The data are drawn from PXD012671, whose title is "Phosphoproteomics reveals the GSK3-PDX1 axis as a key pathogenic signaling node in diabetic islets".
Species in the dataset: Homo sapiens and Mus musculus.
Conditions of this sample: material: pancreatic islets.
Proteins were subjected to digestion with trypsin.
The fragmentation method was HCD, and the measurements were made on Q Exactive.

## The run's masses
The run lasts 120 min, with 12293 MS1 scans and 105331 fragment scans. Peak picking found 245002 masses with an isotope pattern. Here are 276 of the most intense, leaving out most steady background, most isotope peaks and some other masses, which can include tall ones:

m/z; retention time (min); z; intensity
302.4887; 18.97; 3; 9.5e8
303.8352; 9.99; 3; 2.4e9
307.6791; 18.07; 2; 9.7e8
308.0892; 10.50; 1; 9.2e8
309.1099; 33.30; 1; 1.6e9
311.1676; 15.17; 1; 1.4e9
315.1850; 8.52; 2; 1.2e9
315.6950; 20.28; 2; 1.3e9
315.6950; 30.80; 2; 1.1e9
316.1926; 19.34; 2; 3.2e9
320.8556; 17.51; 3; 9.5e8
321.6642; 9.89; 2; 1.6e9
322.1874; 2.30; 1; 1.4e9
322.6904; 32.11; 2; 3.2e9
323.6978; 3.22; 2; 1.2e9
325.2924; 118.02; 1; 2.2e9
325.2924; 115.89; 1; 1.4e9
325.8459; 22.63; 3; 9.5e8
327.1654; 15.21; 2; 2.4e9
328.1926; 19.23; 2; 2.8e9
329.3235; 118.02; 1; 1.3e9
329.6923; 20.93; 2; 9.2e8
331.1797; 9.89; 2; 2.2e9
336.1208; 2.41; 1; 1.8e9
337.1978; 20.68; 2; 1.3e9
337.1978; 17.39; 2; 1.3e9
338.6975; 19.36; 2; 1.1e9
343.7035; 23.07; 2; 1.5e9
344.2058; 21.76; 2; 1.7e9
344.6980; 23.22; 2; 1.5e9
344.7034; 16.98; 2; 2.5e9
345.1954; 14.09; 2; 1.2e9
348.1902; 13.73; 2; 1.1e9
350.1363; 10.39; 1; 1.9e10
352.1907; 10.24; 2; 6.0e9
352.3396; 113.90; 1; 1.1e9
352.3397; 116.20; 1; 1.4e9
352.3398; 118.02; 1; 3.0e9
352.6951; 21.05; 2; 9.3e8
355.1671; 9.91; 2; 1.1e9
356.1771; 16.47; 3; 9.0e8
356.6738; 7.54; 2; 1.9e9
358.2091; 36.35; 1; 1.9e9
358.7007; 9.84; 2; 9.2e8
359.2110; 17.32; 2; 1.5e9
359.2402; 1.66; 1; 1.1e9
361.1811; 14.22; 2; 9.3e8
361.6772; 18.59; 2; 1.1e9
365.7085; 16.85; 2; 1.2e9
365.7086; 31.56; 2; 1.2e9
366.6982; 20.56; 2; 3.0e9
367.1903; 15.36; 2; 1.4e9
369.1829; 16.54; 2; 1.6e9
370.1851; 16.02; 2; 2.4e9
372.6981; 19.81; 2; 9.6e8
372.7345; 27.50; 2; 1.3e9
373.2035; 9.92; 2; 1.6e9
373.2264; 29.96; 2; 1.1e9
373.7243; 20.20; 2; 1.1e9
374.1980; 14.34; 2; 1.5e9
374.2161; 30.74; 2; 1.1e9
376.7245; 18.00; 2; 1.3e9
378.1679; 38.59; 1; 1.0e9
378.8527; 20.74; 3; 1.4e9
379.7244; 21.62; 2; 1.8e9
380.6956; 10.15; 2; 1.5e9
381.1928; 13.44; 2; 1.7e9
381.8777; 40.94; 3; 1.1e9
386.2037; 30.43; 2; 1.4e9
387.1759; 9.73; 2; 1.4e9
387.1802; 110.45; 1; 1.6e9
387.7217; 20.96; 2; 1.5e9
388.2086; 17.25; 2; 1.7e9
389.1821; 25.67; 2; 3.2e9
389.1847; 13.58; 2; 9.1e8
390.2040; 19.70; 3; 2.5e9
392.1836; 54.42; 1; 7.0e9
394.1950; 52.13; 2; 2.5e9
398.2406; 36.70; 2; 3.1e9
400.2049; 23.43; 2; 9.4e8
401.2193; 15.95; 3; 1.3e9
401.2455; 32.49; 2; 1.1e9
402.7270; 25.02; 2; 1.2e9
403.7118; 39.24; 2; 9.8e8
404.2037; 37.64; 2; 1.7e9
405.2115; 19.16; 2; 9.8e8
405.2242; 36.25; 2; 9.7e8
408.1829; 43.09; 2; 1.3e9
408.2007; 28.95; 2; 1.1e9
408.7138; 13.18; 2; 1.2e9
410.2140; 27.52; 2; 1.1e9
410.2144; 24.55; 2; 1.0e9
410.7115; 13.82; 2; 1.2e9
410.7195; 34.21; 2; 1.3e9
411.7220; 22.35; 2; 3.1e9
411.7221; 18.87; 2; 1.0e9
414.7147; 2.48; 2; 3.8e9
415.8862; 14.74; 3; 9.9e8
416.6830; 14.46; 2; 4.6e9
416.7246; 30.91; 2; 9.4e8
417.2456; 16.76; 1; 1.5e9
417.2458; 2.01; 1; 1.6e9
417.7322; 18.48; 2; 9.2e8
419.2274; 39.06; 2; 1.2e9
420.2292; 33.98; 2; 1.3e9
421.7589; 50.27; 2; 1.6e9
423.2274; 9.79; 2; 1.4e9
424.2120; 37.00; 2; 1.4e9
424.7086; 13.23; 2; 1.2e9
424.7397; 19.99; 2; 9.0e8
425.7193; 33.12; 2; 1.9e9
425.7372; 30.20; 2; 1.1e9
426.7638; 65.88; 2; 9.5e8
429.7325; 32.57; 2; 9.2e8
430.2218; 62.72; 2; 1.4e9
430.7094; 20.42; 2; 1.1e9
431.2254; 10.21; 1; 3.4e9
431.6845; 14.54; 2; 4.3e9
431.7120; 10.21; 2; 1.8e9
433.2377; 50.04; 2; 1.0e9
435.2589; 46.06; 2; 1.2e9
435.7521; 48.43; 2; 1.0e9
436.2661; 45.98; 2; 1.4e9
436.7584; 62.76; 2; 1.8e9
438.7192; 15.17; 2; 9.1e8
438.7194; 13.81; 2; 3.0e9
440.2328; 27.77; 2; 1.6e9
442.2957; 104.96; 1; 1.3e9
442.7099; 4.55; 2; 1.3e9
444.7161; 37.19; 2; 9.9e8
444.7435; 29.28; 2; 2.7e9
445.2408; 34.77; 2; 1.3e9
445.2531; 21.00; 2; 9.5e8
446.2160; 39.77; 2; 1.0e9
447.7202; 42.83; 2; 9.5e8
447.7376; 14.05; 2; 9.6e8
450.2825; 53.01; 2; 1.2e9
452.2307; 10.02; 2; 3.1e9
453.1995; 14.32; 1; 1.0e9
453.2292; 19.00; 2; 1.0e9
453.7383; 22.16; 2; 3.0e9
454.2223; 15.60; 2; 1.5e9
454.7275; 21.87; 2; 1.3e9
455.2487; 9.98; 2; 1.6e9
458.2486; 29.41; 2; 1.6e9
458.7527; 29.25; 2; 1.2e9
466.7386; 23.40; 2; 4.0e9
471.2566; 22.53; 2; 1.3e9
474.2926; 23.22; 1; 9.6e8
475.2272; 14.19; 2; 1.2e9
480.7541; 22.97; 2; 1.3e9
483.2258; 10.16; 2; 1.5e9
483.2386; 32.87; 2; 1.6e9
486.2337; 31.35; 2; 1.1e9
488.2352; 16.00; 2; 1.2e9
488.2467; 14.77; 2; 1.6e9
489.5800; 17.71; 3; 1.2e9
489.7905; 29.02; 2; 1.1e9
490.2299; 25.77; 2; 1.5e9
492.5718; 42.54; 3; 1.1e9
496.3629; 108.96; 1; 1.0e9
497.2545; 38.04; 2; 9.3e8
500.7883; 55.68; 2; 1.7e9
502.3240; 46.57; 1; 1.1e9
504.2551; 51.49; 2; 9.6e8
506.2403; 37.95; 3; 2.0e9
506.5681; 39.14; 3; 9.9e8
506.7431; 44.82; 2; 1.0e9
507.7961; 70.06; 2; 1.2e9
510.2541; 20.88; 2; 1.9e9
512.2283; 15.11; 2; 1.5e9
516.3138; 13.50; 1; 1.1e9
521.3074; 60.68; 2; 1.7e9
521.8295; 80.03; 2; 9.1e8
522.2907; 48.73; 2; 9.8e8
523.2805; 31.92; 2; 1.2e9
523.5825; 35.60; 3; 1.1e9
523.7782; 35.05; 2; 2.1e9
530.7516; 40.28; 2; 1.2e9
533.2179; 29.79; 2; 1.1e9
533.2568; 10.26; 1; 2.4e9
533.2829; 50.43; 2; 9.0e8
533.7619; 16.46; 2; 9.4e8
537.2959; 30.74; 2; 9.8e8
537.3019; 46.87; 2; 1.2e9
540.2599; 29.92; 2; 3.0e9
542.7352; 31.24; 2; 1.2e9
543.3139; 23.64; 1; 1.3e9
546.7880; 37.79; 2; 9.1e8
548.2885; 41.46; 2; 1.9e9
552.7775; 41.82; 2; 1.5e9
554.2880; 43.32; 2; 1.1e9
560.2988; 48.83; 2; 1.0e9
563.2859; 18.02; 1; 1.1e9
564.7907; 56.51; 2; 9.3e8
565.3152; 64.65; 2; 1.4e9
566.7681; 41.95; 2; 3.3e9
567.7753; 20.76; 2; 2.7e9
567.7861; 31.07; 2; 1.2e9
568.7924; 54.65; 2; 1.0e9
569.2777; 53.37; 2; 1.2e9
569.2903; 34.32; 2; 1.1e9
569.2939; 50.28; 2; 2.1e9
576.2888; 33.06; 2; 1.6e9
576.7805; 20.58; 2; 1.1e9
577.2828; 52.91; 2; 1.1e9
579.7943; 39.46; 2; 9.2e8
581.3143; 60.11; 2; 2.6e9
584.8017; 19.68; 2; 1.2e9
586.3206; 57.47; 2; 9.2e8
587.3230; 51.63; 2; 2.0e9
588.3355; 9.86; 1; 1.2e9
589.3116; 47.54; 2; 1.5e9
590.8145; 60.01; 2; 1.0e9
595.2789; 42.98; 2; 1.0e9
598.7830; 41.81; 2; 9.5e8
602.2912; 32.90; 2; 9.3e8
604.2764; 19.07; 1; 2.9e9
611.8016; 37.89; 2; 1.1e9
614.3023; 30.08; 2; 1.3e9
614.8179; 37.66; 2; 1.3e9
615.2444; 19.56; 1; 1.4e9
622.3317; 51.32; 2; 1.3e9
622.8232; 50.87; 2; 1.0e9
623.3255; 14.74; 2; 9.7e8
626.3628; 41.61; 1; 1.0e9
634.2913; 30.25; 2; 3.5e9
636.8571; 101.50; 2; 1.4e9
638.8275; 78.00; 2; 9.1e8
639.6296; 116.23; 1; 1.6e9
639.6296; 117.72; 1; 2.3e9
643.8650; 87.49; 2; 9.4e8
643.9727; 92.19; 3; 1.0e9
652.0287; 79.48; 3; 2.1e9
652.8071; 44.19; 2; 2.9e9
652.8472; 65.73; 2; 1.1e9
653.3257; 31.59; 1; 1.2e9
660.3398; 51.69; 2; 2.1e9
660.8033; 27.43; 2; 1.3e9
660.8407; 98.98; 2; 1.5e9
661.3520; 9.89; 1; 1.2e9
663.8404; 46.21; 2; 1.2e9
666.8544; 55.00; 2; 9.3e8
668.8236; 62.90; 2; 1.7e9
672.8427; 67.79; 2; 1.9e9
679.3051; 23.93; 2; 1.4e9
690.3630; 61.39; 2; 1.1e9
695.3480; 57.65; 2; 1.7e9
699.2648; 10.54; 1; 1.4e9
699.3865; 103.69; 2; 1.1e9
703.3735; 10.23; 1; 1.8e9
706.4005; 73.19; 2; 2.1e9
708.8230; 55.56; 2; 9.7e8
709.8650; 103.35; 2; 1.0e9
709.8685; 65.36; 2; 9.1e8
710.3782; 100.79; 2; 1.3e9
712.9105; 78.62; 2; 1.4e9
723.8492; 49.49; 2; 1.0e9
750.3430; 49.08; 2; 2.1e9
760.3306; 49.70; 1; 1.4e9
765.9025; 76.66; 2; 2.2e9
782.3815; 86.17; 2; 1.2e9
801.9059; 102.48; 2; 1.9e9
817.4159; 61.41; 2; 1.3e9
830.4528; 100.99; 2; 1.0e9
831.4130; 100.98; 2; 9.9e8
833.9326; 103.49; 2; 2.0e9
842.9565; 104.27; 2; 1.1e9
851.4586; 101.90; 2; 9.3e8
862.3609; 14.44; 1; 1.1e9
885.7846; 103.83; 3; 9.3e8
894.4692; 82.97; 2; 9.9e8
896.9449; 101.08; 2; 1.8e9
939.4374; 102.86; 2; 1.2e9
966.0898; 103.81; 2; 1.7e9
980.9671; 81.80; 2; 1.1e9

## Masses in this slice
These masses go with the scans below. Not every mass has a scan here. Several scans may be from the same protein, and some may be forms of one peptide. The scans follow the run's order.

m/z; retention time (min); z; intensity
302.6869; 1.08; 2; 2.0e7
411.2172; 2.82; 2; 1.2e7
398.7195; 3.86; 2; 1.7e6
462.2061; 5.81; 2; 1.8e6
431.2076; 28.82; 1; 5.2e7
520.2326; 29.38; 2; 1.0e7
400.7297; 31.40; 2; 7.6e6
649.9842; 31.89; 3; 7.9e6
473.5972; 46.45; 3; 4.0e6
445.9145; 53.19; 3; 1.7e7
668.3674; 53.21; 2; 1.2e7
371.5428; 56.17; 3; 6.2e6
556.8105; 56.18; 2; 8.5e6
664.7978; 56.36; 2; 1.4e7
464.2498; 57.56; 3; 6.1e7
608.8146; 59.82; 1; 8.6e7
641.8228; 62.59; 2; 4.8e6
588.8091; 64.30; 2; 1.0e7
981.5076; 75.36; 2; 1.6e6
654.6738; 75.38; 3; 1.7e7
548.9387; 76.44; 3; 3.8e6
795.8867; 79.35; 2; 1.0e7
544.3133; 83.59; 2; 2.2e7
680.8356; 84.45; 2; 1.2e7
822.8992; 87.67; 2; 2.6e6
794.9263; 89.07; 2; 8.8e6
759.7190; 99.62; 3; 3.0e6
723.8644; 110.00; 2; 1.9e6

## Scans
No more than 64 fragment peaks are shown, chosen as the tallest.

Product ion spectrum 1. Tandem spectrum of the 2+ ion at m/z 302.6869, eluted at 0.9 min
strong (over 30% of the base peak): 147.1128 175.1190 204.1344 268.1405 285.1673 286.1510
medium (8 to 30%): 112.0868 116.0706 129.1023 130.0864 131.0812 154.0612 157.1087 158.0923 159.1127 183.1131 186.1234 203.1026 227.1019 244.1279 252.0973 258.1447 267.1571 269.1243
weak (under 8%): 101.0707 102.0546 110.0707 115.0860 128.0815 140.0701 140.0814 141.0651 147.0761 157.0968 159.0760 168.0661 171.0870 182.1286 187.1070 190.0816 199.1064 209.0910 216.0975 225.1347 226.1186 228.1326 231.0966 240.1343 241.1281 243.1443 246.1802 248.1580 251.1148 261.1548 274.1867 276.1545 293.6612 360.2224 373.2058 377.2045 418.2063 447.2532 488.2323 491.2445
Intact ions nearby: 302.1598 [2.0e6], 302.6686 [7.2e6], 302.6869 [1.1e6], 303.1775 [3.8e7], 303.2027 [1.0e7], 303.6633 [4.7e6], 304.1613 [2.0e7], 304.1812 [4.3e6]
Assigned peaks: none made
Possible sequences: none found

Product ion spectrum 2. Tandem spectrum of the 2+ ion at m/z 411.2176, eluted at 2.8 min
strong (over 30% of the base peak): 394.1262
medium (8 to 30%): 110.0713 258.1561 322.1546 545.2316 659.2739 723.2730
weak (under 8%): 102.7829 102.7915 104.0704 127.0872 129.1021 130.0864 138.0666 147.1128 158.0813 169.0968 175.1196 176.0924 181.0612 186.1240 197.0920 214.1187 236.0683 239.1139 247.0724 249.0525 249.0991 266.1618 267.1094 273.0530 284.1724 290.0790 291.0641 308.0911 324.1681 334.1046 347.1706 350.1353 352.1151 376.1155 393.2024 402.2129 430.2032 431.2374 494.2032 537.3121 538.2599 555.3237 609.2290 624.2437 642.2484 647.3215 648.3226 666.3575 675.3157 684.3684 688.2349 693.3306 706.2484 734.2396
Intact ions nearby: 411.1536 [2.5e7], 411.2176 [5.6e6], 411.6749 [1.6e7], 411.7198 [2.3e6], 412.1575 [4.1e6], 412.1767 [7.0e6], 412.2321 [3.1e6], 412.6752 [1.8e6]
Assigned peaks:
147.1128 → y1 +K
284.1724 → y2 +H
555.3237 → y5 +LTG
684.3684 → y6 +E
267.1094 → b2 +HE
538.2599 → b5 +LTG
675.3157 → b6 +H
129.1021 → y1-H2O
130.0864 → y1-NH3
266.1618 → y2-H2O
324.1681 → y3-NH3
537.3121 → y5-H2O
666.3575 → y6-H2O
249.0991 → b2-H2O
239.1139 → a2
647.3215 → a6
402.2129 → p-H2O++
110.0713 → Imm-H
Possible sequences:
  HELTGHK 98%

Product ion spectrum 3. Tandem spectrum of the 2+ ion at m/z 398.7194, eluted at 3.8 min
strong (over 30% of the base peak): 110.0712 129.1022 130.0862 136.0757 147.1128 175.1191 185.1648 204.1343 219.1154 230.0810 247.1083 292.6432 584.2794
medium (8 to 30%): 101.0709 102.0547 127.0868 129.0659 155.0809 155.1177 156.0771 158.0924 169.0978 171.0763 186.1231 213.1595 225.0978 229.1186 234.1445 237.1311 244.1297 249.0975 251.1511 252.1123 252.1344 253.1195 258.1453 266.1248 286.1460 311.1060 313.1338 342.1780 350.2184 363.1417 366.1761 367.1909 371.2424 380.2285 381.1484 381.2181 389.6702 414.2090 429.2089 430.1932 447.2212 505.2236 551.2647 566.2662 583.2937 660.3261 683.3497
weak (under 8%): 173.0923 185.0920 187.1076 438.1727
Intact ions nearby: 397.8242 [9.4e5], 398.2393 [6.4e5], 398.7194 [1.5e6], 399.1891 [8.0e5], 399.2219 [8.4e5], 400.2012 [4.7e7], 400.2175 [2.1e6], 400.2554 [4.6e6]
Assigned peaks:
147.1128 → y1 +K
204.1343 → y2 +G
447.2212 → y4 +QD
584.2794 → y5 +H
292.6432 → y5++
683.3497 → y6 +V
342.1780 → y6++
213.1595 → b2 +IV
350.2184 → b3 +H
129.1022 → y1-H2O
130.0862 → y1-NH3
186.1231 → y2-H2O
187.1076 → y2-NH3
429.2089 → y4-H2O
430.1932 → y4-NH3
566.2662 → y5-H2O
185.1648 → a2
438.1727 → int. HQDG
101.0709 → Imm-Q
110.0712 → Imm-H
Possible sequences:
  IVHQDGK 95%

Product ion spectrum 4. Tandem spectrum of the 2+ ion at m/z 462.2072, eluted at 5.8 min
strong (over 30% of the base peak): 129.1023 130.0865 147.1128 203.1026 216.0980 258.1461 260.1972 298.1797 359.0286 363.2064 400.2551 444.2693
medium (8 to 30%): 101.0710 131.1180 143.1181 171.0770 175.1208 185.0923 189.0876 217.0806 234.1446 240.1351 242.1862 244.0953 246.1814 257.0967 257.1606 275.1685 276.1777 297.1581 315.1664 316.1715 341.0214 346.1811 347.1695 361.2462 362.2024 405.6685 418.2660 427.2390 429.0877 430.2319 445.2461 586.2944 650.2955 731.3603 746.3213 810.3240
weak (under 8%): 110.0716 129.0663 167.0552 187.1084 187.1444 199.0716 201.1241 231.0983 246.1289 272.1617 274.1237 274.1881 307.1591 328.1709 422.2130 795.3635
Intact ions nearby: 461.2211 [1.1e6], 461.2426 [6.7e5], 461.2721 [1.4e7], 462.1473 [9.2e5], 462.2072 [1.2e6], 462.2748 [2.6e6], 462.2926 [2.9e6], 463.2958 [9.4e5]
Assigned peaks:
147.1128 → y1 +K
275.1685 → y2 +Q
422.2130 → y3 +M(ox)
650.2955 → y5 +NN
810.3240 → y6 +C(cam)
405.6685 → y6++
274.1237 → b2 +LC(cam)
129.1023 → y1-H2O
130.0865 → y1-NH3
257.1606 → y2-H2O
258.1461 → y2-NH3
586.2944 → y5-CH4SO
246.1289 → a2
101.0710 → Imm-Q
Possible sequences:
  LC(cam)NNM(ox)QK 99%

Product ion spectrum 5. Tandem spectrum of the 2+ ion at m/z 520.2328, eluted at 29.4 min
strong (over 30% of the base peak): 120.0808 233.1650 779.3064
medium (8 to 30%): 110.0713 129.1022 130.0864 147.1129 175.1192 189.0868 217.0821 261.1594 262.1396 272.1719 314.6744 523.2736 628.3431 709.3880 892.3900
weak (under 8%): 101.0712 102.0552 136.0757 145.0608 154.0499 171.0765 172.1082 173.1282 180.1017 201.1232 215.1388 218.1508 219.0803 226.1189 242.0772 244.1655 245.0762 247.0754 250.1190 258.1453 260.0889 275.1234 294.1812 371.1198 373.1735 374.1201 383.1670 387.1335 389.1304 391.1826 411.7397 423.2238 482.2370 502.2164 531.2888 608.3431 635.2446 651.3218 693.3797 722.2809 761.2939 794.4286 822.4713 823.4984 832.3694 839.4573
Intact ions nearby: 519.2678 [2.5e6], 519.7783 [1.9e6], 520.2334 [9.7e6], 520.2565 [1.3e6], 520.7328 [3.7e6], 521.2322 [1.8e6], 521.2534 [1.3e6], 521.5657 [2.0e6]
Assigned peaks:
147.1129 → y1 +K
262.1396 → y2 +D
391.1826 → y3 +E
722.2809 → y6 +SDE
779.3064 → y7 +G
892.3900 → y8 +L
261.1594 → b2 +FL
129.1022 → y1-H2O
130.0864 → y1-NH3
373.1735 → y3-H2O
502.2164 → y4-H2O
761.2939 → y7-H2O
233.1650 → a2
145.0608 → int. GS
217.0821 → int. DE-CO
242.0772 → int. GSD-H2O
245.0762 → int. DE
258.1453 → int. LGS
260.0889 → int. GSD
374.1201 → int. DEE
389.1304 → int. GSDE
102.0552 → Imm-E
120.0808 → Imm-F
Possible sequences:
  FLGSDEEDK 99%

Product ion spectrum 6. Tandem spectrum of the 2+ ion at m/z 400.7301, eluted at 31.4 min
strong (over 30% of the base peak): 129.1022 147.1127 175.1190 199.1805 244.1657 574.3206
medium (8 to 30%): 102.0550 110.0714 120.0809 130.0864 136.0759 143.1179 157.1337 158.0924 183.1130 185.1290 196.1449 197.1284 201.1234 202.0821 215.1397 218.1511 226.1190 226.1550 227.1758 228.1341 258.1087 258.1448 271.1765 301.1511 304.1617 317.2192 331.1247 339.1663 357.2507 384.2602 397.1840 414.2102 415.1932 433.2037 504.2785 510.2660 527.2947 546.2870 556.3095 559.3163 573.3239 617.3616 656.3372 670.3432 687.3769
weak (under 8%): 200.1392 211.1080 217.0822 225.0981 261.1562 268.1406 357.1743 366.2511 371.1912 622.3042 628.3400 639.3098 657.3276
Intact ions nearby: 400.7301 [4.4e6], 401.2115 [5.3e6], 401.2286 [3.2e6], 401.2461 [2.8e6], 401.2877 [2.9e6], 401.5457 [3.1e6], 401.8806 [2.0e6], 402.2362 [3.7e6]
Assigned peaks:
147.1127 → y1 +K
244.1657 → y2 +P
357.2507 → y3 +L
573.3239 → y5 +SE
228.1341 → b2 +LN
129.1022 → y1-H2O
130.0864 → y1-NH3
226.1550 → y2-H2O
670.3432 → y6-NH3
211.1080 → b2-NH3
200.1392 → a2
331.1247 → int. NSE
102.0550 → Imm-E
Possible sequences:
  LNSELPK 98%

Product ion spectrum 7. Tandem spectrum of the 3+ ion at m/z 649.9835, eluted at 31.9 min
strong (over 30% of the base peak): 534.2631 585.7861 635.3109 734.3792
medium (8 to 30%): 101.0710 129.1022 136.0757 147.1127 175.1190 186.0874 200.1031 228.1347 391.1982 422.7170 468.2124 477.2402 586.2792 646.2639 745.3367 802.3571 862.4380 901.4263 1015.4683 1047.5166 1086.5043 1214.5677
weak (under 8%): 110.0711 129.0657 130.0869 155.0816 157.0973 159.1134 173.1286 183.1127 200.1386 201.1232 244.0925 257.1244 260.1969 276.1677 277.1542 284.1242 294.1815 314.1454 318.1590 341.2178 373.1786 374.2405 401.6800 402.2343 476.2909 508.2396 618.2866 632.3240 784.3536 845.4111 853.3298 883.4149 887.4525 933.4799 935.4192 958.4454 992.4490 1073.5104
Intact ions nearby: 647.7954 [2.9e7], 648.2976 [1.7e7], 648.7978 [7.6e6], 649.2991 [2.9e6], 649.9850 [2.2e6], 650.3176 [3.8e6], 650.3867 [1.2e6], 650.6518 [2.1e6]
Assigned peaks:
175.1190 → y1 +R
276.1677 → y2 +T
477.2402 → y4 +SN
534.2631 → y5 +G
635.3109 → y6 +T
318.1590 → y6++
734.3792 → y7 +V
862.4380 → y8 +Q
933.4799 → y9 +A
1047.5166 → y11 +GG
646.2639 → b6
745.3367 → b7 +V
802.3571 → b8 +G
401.6800 → b8++
901.4263 → b9 +V
958.4454 → b10 +G
1015.4683 → b11 +G
508.2396 → b11++
1086.5043 → b12 +A
1214.5677 → b13 +Q
618.2866 → y6-NH3
845.4111 → y8-NH3
422.7170 → y8-H2O++
784.3536 → b8-H2O
883.4149 → b9-H2O
129.0657 → int. GA
129.1022 → int. VG-CO
157.0973 → int. VG
173.1286 → int. VT-CO
183.1127 → int. VT-H2O
186.0874 → int. GGA
200.1031 → int. AQ
200.1386 → int. QV-CO
201.1232 → int. VT
228.1347 → int. QV
257.1244 → int. GAQ
314.1454 → int. GGAQ
101.0710 → Imm-Q
Possible sequences:
  KEDGSEVGVGGAQVTGSNTR 99%

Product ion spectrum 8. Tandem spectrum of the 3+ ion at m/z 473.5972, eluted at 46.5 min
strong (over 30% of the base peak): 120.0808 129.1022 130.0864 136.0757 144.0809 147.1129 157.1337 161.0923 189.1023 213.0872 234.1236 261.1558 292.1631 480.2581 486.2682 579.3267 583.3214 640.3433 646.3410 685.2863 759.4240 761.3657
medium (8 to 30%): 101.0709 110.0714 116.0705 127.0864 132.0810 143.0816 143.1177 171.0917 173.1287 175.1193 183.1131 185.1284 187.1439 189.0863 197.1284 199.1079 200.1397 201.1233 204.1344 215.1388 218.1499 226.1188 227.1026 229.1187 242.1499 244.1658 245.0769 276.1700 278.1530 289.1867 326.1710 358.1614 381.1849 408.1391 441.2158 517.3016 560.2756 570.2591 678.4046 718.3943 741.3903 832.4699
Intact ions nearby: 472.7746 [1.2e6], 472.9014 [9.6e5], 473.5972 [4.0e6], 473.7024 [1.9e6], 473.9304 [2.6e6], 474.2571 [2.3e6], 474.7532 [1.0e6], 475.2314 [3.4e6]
Assigned peaks:
147.1129 → y1 +K
204.1344 → y2 +G
486.2682 → y5 +PNA
583.3214 → y6 +P
292.1631 → y6++
640.3433 → y7 +G
741.3903 → y8 +T
381.1849 → b4
480.2581 → b5 +V
579.3267 → b6 +V
129.1022 → y1-H2O
130.0864 → y1-NH3
226.1188 → b3-H2O
110.0714 → Imm-H
Possible sequences:
  SGVHVVVTGPPNAGK 99%

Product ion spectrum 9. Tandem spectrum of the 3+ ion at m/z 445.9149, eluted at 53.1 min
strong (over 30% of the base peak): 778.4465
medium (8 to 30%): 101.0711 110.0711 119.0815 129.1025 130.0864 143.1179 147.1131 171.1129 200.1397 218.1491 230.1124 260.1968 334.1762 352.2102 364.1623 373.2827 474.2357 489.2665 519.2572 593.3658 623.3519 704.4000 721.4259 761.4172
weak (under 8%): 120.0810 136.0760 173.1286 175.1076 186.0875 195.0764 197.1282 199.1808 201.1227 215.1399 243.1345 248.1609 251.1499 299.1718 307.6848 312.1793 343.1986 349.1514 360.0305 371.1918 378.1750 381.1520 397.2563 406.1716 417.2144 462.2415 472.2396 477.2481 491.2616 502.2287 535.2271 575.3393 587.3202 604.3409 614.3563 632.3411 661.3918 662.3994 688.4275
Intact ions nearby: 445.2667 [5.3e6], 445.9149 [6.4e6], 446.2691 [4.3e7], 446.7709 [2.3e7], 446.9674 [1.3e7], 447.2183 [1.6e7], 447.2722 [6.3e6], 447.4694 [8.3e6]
Assigned peaks:
147.1131 → y1 +K
260.1968 → y2 +I
397.2563 → y3 +H
623.3519 → y5 +PE
312.1793 → y5++
230.1124 → b2 +TQ
343.1986 → b3 +L
472.2396 → b4 +E
129.1025 → y1-H2O
130.0864 → y1-NH3
364.1623 → int. PEH
371.1918 → int. QLE
477.2481 → int. LPEH
101.0711 → Imm-Q
110.0711 → Imm-H
Possible sequences:
  TQLEQLPEHIK 99%
Looks chimeric with: IGQGYLIK [z=2] - b2 171.1129, b3 299.1718, y3 373.2827, b5 519.2572, y5 593.3658, b6 632.3411, y6 721.4259, y7 778.4465

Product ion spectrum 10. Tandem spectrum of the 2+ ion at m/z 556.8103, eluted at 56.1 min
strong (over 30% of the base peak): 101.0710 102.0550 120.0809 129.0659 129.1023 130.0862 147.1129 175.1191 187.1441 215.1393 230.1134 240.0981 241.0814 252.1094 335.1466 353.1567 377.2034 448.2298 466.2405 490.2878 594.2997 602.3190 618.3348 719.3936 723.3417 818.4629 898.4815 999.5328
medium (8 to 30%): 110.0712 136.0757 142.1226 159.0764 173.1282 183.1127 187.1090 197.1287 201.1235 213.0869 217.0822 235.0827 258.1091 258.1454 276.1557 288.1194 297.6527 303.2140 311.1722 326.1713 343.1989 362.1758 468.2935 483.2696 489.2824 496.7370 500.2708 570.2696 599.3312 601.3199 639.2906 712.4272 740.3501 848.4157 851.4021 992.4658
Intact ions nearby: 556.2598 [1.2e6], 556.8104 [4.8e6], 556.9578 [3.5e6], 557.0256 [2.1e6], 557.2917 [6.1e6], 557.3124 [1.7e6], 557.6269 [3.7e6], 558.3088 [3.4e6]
Assigned peaks:
147.1129 → y1 +K
468.2935 → y4 +HAL
599.3312 → y5 +M
712.4272 → y6 +I
898.4815 → y8 +GE
999.5328 → y9 +T
500.2708 → y9++
215.1393 → b2 +IT
129.1023 → y1-H2O
130.0862 → y1-NH3
197.1287 → b2-H2O
187.1441 → a2
288.1194 → int. TGE
102.0550 → Imm-E
110.0712 → Imm-H
Possible sequences:
  ITGEIMHALK 99%
Looks chimeric with: NHTLQEQVTQLTEK [z=3] - b2 252.1094, y2 276.1557, b3 353.1567, y3 377.2034, b4 466.2405, y4 490.2878, b5 594.2997, y6 719.3936, b6 723.3417, y7 818.4629, b7 851.4021

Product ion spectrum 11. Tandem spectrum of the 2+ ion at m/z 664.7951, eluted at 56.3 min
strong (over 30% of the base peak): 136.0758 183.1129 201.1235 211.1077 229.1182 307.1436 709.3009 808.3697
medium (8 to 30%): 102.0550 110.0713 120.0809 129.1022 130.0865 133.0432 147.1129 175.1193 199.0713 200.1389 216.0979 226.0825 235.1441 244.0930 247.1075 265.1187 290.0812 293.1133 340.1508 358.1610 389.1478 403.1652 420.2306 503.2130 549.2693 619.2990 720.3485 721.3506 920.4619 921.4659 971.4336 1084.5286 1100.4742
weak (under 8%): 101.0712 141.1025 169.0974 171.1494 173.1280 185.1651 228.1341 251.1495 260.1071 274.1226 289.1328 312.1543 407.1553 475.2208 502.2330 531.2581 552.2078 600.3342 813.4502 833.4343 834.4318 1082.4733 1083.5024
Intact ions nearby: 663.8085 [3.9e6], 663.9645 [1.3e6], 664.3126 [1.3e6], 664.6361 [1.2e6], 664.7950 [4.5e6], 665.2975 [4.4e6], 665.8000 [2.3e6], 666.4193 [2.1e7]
Assigned peaks:
147.1129 → y1 +K
307.1436 → y2 +C(cam)
420.2306 → y3 +L
549.2693 → y4 +E
709.3009 → y5 +C(cam)
808.3697 → y6 +V
971.4336 → y7 +Y
1100.4742 → y8 +E
229.1182 → b2 +EV
358.1610 → b3 +E
129.1022 → y1-H2O
130.0865 → y1-NH3
289.1328 → y2-H2O
531.2581 → y4-H2O
1082.4733 → y8-H2O
211.1077 → b2-H2O
340.1508 → b3-H2O
503.2130 → b4-H2O
102.0550 → a1
201.1235 → a2
260.1071 → int. VC(cam)
265.1187 → int. EY-CO
274.1226 → int. LC(cam)
290.0812 → int. C(cam)E
293.1133 → int. EY
389.1478 → int. VC(cam)E
403.1652 → int. C(cam)EL
502.2330 → int. VC(cam)EL
133.0432 → Imm-C(cam)
136.0758 → Imm-Y
Possible sequences:
  EVEYVC(cam)ELC(cam)K 99%

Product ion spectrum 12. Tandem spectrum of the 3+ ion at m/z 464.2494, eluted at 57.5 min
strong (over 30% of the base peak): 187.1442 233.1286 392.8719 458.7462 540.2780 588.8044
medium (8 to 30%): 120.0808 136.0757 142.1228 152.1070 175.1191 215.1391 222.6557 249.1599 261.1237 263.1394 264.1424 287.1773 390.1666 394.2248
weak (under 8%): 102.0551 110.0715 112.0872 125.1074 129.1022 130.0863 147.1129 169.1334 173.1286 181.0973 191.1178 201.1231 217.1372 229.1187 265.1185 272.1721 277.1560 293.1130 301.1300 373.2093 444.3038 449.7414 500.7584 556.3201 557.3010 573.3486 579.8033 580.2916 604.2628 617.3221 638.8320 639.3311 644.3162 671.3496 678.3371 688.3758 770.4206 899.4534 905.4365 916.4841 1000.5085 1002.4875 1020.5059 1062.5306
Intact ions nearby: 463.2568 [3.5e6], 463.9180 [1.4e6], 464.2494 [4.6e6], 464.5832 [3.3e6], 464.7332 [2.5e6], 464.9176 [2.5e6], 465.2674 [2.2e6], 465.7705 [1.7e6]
Assigned peaks:
175.1191 → y1 +R
444.3038 → y3 +LR
222.6557 → y3++
573.3486 → y4 +E
287.1773 → y4++
688.3758 → y5 +D
394.2248 → y6++ +V
916.4841 → y7 +E
458.7462 → y7++
540.2780 → y8++ +Y
588.8044 → y9++ +P
392.8719 → y9+++
639.3311 → y10++ +T
215.1391 → b2 +LT
556.3201 → y4-NH3
671.3496 → y5-NH3
770.4206 → y6-NH3
899.4534 → y7-NH3
449.7414 → y7-H2O++
1062.5306 → y8-NH3
579.8033 → y9-H2O++
580.2916 → y9-NH3++
187.1442 → a2
201.1231 → int. EV-CO
229.1187 → int. EV
233.1286 → int. PY-CO
261.1237 → int. PY
265.1185 → int. YE-CO
293.1130 → int. YE
390.1666 → int. PYE
604.2628 → int. PYEVD
102.0551 → Imm-E
112.0872 → Imm-R-NH3
136.0757 → Imm-Y
Possible sequences:
  LTPYEVDELRR 99%

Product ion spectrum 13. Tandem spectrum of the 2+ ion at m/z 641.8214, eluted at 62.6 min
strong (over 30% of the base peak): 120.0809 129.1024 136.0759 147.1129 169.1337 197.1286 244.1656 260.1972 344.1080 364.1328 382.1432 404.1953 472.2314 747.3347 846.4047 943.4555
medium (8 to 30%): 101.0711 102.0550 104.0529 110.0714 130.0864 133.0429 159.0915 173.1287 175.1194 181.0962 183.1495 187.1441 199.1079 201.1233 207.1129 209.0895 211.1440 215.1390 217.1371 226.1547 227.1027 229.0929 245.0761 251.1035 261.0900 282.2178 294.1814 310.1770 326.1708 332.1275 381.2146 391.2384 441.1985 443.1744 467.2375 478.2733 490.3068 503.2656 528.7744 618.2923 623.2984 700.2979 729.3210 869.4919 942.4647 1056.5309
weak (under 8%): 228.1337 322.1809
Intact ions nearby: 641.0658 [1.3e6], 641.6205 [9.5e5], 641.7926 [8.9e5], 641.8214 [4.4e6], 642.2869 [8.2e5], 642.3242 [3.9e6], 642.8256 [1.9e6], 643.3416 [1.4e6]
Assigned peaks:
147.1129 → y1 +K
244.1656 → y2 +P
404.1953 → y3 +C(cam)
503.2656 → y4 +V
618.2923 → y5 +D
747.3347 → y6 +E
846.4047 → y7 +V
943.4555 → y8 +P
472.2314 → y8++
1056.5309 → y9 +L
528.7744 → y9++
227.1027 → b2 +EP
129.1024 → y1-H2O
130.0864 → y1-NH3
226.1547 → y2-H2O
729.3210 → y6-H2O
209.0895 → b2-H2O
102.0550 → a1
199.1079 → a2
169.1337 → int. PV-CO
183.1495 → int. PL-CO
197.1286 → int. PV
211.1440 → int. PL
245.0761 → int. ED
326.1708 → int. PVE
441.1985 → int. PVED
700.2979 → int. PVEDVC(cam)
133.0429 → Imm-C(cam)
Possible sequences:
  EPLPVEDVC(cam)PK 99%

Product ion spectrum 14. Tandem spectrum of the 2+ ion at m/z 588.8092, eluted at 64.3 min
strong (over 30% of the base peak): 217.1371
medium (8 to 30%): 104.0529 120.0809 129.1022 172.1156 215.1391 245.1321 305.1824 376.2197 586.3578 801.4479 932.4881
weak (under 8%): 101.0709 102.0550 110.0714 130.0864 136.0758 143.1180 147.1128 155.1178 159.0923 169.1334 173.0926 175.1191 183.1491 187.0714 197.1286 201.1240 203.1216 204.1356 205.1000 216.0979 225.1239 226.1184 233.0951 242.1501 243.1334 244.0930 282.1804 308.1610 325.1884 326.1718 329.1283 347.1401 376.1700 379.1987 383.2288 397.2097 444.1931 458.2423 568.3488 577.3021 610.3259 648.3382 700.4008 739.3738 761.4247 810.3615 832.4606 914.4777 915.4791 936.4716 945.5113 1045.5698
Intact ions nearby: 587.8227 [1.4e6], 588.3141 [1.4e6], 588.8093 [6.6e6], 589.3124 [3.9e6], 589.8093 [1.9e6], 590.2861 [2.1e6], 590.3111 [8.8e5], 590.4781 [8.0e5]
Assigned peaks:
147.1128 → y1 +K
204.1356 → y2 +G
305.1824 → y3 +T
376.2197 → y4 +A
586.3578 → y6 +PI
700.4008 → y7 +N
801.4479 → y8 +T
932.4881 → y9 +M
1045.5698 → y10 +I
245.1321 → b2 +MI
376.1700 → b3 +M
129.1022 → y1-H2O
130.0864 → y1-NH3
568.3488 → y6-H2O
914.4777 → y9-H2O
217.1371 → a2
173.0926 → int. AT
205.1000 → int. MT-CO
216.0979 → int. TN
233.0951 → int. MT
282.1804 → int. PIA
325.1884 → int. NPI
329.1283 → int. MTN-H2O
347.1401 → int. MTN
383.2288 → int. PIAT
444.1931 → int. MTNP
104.0529 → Imm-M
915.4791 → y9-H2O 13C
Possible sequences:
  MIMTNPIATGK 99%

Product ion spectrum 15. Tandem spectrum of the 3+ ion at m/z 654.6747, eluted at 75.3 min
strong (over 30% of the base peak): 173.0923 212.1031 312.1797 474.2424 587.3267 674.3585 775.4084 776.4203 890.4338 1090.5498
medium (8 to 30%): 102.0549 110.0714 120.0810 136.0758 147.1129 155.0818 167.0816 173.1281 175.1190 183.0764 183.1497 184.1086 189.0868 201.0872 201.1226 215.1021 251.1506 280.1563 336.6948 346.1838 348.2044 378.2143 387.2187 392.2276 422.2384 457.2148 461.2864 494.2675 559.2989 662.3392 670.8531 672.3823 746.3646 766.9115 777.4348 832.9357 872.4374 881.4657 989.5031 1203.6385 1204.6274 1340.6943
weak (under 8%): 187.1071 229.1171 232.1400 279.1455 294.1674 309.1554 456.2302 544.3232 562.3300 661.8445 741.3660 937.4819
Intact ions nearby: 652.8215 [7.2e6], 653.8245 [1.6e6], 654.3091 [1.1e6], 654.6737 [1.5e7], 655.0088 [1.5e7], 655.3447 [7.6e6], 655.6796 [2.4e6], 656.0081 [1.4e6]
Assigned peaks:
175.1190 → y1 +R
232.1400 → y2 +G
346.1838 → y3 +N
474.2424 → y4 +Q
587.3267 → y5 +L
294.1674 → y5++
674.3585 → y6 +S
775.4084 → y7 +T
890.4338 → y8 +D
989.5031 → y9 +V
1090.5498 → y10 +T
1203.6385 → y11 +L
1340.6943 → y12 +H
670.8531 → y12++
832.9357 → y15++ +NPI
881.4657 → y16++ +P
201.0872 → b2 +EA
456.2302 → y4-H2O
457.2148 → y4-NH3
661.8445 → y12-H2O++
662.3392 → y12-NH3++
766.9115 → y14-H2O++
183.0764 → b2-H2O
741.3660 → b7-H2O
102.0549 → a1
173.0923 → a2
173.1281 → int. TV-CO
184.1086 → int. PN-CO
187.1071 → int. VD-CO
189.0868 → int. TS
201.1226 → int. TV
212.1031 → int. PN
215.1021 → int. VD
251.1506 → int. IH
309.1554 → int. PNP
348.2044 → int. PIH
422.2384 → int. PNPI
461.2864 → int. PIHL
559.2989 → int. PNPIH
672.3823 → int. PNPIHL
110.0714 → Imm-H
Possible sequences:
  EAPNPIHLTVDTSLQNGR 99%

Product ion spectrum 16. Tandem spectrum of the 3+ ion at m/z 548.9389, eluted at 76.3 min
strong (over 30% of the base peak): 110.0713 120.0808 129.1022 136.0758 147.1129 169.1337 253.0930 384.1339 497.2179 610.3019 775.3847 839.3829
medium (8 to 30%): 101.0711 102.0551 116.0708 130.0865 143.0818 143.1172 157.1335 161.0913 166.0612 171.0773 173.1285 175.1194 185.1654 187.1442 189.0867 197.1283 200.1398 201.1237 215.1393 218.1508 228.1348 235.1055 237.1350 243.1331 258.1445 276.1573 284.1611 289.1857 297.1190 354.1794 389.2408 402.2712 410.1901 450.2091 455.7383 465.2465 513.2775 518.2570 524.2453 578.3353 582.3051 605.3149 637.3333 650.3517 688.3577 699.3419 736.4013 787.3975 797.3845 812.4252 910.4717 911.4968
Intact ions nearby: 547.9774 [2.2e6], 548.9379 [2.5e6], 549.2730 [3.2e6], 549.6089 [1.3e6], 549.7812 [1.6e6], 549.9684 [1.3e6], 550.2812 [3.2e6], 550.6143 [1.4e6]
Assigned peaks:
147.1129 → y1 +K
276.1573 → y2 +E
389.2408 → y3 +L
605.3149 → y5 +SE
839.3829 → y7 +SM(ox)
518.2570 → y9++ +PV
253.0930 → b2 +DH
384.1339 → b3 +M
497.2179 → b4 +L
610.3019 → b5 +I
354.1794 → b6++ +P
129.1022 → y1-H2O
130.0865 → y1-NH3
258.1445 → y2-H2O
775.3847 → y7-CH4SO
582.3051 → a5
169.1337 → int. PV-CO
197.1283 → int. PV
215.1393 → int. EL-CO
243.1331 → int. EL
284.1611 → int. PVS
102.0551 → Imm-E
110.0713 → Imm-H
Possible sequences:
  DHMLIPVSM(ox)SELEK 99%

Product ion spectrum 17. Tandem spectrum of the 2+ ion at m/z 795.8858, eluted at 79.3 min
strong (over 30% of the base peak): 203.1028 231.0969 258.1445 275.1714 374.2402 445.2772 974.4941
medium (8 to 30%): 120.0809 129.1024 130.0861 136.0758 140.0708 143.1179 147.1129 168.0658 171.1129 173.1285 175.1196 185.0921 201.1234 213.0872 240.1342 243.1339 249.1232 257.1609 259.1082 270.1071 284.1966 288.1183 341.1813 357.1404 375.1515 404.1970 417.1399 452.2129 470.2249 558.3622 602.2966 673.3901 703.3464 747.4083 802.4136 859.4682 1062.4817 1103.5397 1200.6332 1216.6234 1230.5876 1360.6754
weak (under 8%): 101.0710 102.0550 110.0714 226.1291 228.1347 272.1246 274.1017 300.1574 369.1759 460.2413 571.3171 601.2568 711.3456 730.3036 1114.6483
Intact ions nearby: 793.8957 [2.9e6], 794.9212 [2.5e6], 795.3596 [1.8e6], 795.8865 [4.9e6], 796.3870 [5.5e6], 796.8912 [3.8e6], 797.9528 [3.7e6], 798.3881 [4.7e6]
Assigned peaks:
147.1129 → y1 +K
275.1714 → y2 +Q
374.2402 → y3 +V
445.2772 → y4 +A
558.3622 → y5 +I
673.3901 → y6 +D
859.4682 → y7 +W
974.4941 → y8 +D
1103.5397 → y9 +E
1216.6234 → y10 +L
1360.6754 → y12 +GS
231.0969 → b2 +TE
288.1183 → b3 +G
375.1515 → b4 +S
129.1024 → y1-H2O
130.0861 → y1-NH3
257.1609 → y2-H2O
258.1445 → y2-NH3
213.0872 → b2-H2O
270.1071 → b3-H2O
357.1404 → b4-H2O
470.2249 → b5-H2O
203.1028 → a2
143.1179 → int. AV-CO
171.1129 → int. AV
173.1285 → int. SL-CO
201.1234 → int. SL
228.1347 → int. VQ
243.1339 → int. LE
274.1017 → int. EGS
284.1966 → int. IAV
300.1574 → int. DIA
417.1399 → int. DWD
101.0710 → Imm-Q
102.0550 → Imm-E
Possible sequences:
  TEGSLEDWDIAVQK 99%

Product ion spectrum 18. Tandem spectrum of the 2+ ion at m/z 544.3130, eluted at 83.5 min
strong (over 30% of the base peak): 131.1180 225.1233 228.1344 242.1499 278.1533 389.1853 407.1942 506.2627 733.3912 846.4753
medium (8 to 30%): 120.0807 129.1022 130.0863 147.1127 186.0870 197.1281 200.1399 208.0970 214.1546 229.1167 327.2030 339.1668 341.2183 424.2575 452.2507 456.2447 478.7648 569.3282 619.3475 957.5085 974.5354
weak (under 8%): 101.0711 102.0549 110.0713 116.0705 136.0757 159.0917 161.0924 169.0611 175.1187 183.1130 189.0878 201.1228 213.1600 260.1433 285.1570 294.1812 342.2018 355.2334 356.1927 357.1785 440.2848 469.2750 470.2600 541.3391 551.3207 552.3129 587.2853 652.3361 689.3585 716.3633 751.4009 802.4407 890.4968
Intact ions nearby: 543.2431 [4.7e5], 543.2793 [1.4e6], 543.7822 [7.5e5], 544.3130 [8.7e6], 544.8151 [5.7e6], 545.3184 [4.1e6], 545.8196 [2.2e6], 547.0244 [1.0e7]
Assigned peaks:
147.1127 → y1 +K
278.1533 → y2 +M
407.1942 → y3 +E
506.2627 → y4 +V
619.3475 → y5 +I
733.3912 → y6 +N
846.4753 → y7 +L
974.5354 → y8 +Q
242.1499 → b2 +LQ
355.2334 → b3 +L
469.2750 → b4 +N
129.1022 → y1-H2O
130.0863 → y1-NH3
260.1433 → y2-H2O
389.1853 → y3-H2O
716.3633 → y6-NH3
957.5085 → y8-NH3
478.7648 → y8-H2O++
225.1233 → b2-NH3
452.2507 → b4-NH3
214.1546 → a2
200.1399 → int. LN-CO
201.1228 → int. VE-CO
213.1600 → int. IV
228.1344 → int. LN
229.1167 → int. VE
327.2030 → int. NIV
341.2183 → int. LNI
342.2018 → int. IVE
356.1927 → int. QLN
440.2848 → int. LNIV
456.2447 → int. NIVE
101.0711 → Imm-Q
102.0549 → Imm-E
Possible sequences:
  LQLNIVEMK 99%

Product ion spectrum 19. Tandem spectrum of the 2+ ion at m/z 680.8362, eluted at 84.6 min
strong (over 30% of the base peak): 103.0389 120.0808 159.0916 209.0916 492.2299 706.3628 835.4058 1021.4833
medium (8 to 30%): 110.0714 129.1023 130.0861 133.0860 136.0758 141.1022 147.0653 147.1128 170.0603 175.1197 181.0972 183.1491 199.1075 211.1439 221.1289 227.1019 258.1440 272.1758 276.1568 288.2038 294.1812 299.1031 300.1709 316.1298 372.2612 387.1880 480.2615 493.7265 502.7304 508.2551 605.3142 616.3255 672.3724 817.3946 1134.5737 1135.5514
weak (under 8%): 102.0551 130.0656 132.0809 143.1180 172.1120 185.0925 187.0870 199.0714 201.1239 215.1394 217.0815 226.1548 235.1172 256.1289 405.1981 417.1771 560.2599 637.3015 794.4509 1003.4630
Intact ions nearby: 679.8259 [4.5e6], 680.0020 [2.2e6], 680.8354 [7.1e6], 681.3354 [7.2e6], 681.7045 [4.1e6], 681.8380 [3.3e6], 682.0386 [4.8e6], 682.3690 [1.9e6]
Assigned peaks:
147.1128 → y1 +K
276.1568 → y2 +E
405.1981 → y3 +E
492.2299 → y4 +S
605.3142 → y5 +L
706.3628 → y6 +T
835.4058 → y7 +E
1021.4833 → y8 +W
1134.5737 → y9 +I
227.1019 → b2 +EP
129.1023 → y1-H2O
130.0861 → y1-NH3
258.1440 → y2-H2O
387.1880 → y3-H2O
817.3946 → y7-H2O
502.7304 → y8-NH3++
209.0916 → b2-H2O
508.2551 → b4-H2O
637.3015 → b5-H2O
102.0551 → a1
199.1075 → a2
183.1491 → int. PI-CO
199.0714 → int. SE-H2O
201.1239 → int. LS
211.1439 → int. PI
215.1394 → int. TL
217.0815 → int. SE
272.1758 → int. IW-CO
300.1709 → int. IW
316.1298 → int. WE
417.1771 → int. WET
159.0916 → Imm-W
Possible sequences:
  EPIWETLSEEK 99%

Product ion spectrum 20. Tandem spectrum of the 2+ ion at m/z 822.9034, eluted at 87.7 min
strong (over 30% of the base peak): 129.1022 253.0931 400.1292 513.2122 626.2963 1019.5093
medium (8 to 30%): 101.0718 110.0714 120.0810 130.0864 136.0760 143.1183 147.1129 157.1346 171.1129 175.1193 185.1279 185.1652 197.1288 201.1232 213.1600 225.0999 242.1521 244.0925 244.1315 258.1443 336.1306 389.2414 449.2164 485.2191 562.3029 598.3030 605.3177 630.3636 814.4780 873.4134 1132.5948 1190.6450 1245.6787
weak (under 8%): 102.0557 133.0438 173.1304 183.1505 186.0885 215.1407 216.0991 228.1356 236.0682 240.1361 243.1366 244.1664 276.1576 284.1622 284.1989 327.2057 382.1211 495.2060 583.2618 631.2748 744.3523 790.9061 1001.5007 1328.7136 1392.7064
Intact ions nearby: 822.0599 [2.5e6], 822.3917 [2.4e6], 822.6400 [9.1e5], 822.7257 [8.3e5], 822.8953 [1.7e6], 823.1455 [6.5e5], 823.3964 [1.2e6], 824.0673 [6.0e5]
The same neutral mass as scan 16, at another charge, but 11 min later. A modification may sit on another residue here, which would move the fragments between the two sites. Shared peaks include that scan's b2, y1, y2, y3 and y5.
Assigned peaks:
147.1129 → y1 +K
276.1576 → y2 +E
389.2414 → y3 +L
605.3177 → y5 +SE
1019.5093 → y9
1132.5948 → y10 +I
1245.6787 → y11 +L
1392.7064 → y12 +M(ox)
253.0931 → b2 +DH
400.1292 → b3 +M(ox)
513.2122 → b4 +L
626.2963 → b5 +I
129.1022 → y1-H2O
130.0864 → y1-NH3
258.1443 → y2-H2O
1001.5007 → y9-H2O
1328.7136 → y12-CH4SO
336.1306 → b3-CH4SO
382.1211 → b3-H2O
449.2164 → b4-CH4SO
495.2060 → b4-H2O
562.3029 → b5-CH4SO
225.0999 → a2
485.2191 → a4
598.3030 → a5
790.9061 → p-CH4SO++
197.1288 → int. PV
215.1407 → int. EL-CO
243.1366 → int. EL
284.1622 → int. PVS
631.2748 → int. PVSMSE
102.0557 → Imm-E
110.0714 → Imm-H
Possible sequences:
  DHM(ox)LIPVSMSELEK 99%

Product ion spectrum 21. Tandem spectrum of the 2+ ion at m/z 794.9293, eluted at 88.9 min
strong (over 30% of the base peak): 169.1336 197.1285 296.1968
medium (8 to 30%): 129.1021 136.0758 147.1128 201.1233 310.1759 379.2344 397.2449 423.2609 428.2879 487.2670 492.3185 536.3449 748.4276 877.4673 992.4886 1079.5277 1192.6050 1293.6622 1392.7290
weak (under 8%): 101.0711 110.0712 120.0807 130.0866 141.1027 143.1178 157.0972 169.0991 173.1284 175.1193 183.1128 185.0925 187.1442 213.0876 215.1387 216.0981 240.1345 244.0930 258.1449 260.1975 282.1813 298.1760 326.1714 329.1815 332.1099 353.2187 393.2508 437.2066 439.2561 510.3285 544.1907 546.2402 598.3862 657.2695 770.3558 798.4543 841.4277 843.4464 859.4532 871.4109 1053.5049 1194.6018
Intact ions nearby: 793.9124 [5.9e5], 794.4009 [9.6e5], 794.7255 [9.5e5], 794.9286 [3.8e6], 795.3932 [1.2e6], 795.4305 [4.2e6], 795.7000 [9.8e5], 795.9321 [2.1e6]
Assigned peaks:
147.1128 → y1 +K
310.1759 → y2 +Y
423.2609 → y3 +L
536.3449 → y4 +I
748.4276 → y6 +PD
877.4673 → y7 +E
992.4886 → y8 +D
1079.5277 → y9 +S
1192.6050 → y10 +I
1293.6622 → y11 +T
1392.7290 → y12 +V
197.1285 → b2 +PV
296.1968 → b3 +V
397.2449 → b4 +T
510.3285 → b5 +I
841.4277 → b8 +SDE
1053.5049 → b10 +PD
129.1021 → y1-H2O
130.0866 → y1-NH3
859.4532 → y7-H2O
379.2344 → b4-H2O
492.3185 → b5-H2O
169.1336 → a2
173.1284 → int. VT-CO
183.1128 → int. VT-H2O
185.0925 → int. PD-CO
187.1442 → int. TI-CO
201.1233 → int. VT
213.0876 → int. PD
215.1387 → int. TI
326.1714 → int. PDI
332.1099 → int. SDE
439.2561 → int. PDIL
136.0758 → Imm-Y
Possible sequences:
  PVVTISDEPDILYK 99%

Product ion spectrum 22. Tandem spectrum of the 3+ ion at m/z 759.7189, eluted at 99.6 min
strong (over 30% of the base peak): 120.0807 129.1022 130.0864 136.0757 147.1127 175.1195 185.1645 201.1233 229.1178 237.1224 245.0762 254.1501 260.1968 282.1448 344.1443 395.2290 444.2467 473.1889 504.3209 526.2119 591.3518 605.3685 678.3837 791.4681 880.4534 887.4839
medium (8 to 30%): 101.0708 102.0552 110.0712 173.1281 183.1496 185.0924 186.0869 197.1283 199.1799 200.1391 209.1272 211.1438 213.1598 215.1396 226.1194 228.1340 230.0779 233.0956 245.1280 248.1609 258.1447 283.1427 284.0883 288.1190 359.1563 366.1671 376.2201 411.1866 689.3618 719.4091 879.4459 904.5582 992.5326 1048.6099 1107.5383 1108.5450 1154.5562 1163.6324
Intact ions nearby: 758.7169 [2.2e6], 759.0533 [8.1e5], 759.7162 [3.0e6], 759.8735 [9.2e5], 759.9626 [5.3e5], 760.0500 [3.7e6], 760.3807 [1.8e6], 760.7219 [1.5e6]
Assigned peaks:
147.1127 → y1 +K
260.1968 → y2 +L
504.3209 → y4 +PF
591.3518 → y5 +S
678.3837 → y6 +S
791.4681 → y7 +L
904.5582 → y8 +L
1048.6099 → y10 +GS
1163.6324 → y11 +D
229.1178 → b2 +VE
344.1443 → b3 +D
473.1889 → b4 +E
129.1022 → y1-H2O
130.0864 → y1-NH3
201.1233 → a2
258.1447 → int. GSL
101.0708 → Imm-Q
102.0552 → Imm-E
120.0807 → Imm-F
Possible sequences:
  VEDEVNSGVGQDGSLLSSPFLK 90%

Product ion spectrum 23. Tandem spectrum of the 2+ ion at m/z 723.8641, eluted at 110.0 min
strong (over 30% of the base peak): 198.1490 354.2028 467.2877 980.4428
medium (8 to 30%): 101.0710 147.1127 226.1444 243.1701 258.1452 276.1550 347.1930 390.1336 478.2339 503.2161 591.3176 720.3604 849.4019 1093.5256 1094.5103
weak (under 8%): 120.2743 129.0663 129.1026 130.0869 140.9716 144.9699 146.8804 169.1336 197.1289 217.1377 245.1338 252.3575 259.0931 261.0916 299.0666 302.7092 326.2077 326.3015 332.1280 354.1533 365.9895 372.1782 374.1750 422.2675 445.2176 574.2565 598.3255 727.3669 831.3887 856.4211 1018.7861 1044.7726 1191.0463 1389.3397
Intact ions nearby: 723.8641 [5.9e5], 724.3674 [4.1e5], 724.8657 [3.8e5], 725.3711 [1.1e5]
Assigned peaks:
147.1127 → y1 +K
276.1550 → y2 +E
347.1930 → y3 +A
478.2339 → y4 +M
591.3176 → y5 +I
720.3604 → y6 +E
849.4019 → y7 +E
598.3255 → b5
727.3669 → b6 +E
129.1026 → y1-H2O
130.0869 → y1-NH3
258.1452 → y2-H2O
831.3887 → y7-H2O
332.1280 → int. MAE
372.1782 → int. EEI
374.1750 → int. EIM
503.2161 → int. EEIM
Possible sequences:
  LIQ(-nh3)LM(ox)EEIMAEK 70%

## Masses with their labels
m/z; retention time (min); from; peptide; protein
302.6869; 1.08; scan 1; unlabelled; -
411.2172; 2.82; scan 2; HELTGHK; PRKAA1
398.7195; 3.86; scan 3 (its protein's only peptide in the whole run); IVHQDGK; DOCK7 (or a close relative) (rests on one peptide)
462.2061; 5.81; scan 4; LC(cam)NNM(ox)QK; SART3
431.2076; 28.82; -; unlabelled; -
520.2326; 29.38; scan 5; FLGSDEEDK; NUP88
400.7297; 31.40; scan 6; LNSELPK; LAMA3
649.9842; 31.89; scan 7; KEDGSEVGVGGAQVTGSNTR; CUL3
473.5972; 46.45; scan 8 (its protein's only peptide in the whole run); SGVHVVVTGPPNAGK; GTPBP3 (rests on one peptide)
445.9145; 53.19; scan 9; TQLEQLPEHIK; MRPS10
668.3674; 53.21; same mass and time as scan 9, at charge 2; TQLEQLPEHIK; MRPS10
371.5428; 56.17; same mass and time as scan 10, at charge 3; ITGEIMHALK; PDLIM7
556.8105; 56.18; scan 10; ITGEIMHALK; PDLIM7
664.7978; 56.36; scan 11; EVEYVC(cam)ELC(cam)K; LMCD1
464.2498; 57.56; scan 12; LTPYEVDELRR; DDX17
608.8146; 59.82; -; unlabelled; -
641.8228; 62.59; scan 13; EPLPVEDVC(cam)PK; AKAP1
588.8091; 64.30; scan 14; MIMTNPIATGK; LMCD1
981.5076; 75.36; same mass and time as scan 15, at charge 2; EAPNPIHLTVDTSLQNGR; EIF3F
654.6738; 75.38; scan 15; EAPNPIHLTVDTSLQNGR; EIF3F
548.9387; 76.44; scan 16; DHMLIPVSM(ox)SELEK; DDAH1
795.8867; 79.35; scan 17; TEGSLEDWDIAVQK; SART3
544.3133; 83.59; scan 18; LQLNIVEMK; DDAH1
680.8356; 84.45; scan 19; EPIWETLSEEK; MRPS10
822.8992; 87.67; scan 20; DHM(ox)LIPVSMSELEK; DDAH1
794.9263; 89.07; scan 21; PVVTISDEPDILYK; MRPS10
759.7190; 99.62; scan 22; VEDEVNSGVGQDGSLLSSPFLK; SLC35A4
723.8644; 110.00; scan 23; LIQ(-nh3)LM(ox)EEIMAEK (uncertain); DDX17, if the peptide is right

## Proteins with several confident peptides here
- Scans 4 and 17: 2 peptides of Spliceosome associated factor 3, U4/U6 recycling protein (SART3, Q15020). These scans cover residues 485-491 and 555-568 of its 963 residues.
- Scans 9, 19 and 21: 3 peptides of Small ribosomal subunit protein uS10m (MRPS10, P82664). These scans cover residues 61-74 and 175-196 of its 201 residues.
- Scans 11 and 14: 2 peptides of LIM and cysteine-rich domains protein 1 (LMCD1, Q9NZU5). These scans cover residues 99-109 and 238-247 of its 365 residues.
- Scans 16, 18 and 20: 2 peptides of N(G),N(G)-dimethylarginine dimethylaminohydrolase 1 (DDAH1, O94760). These scans cover residues 112-120 and 254-267 of its 285 residues.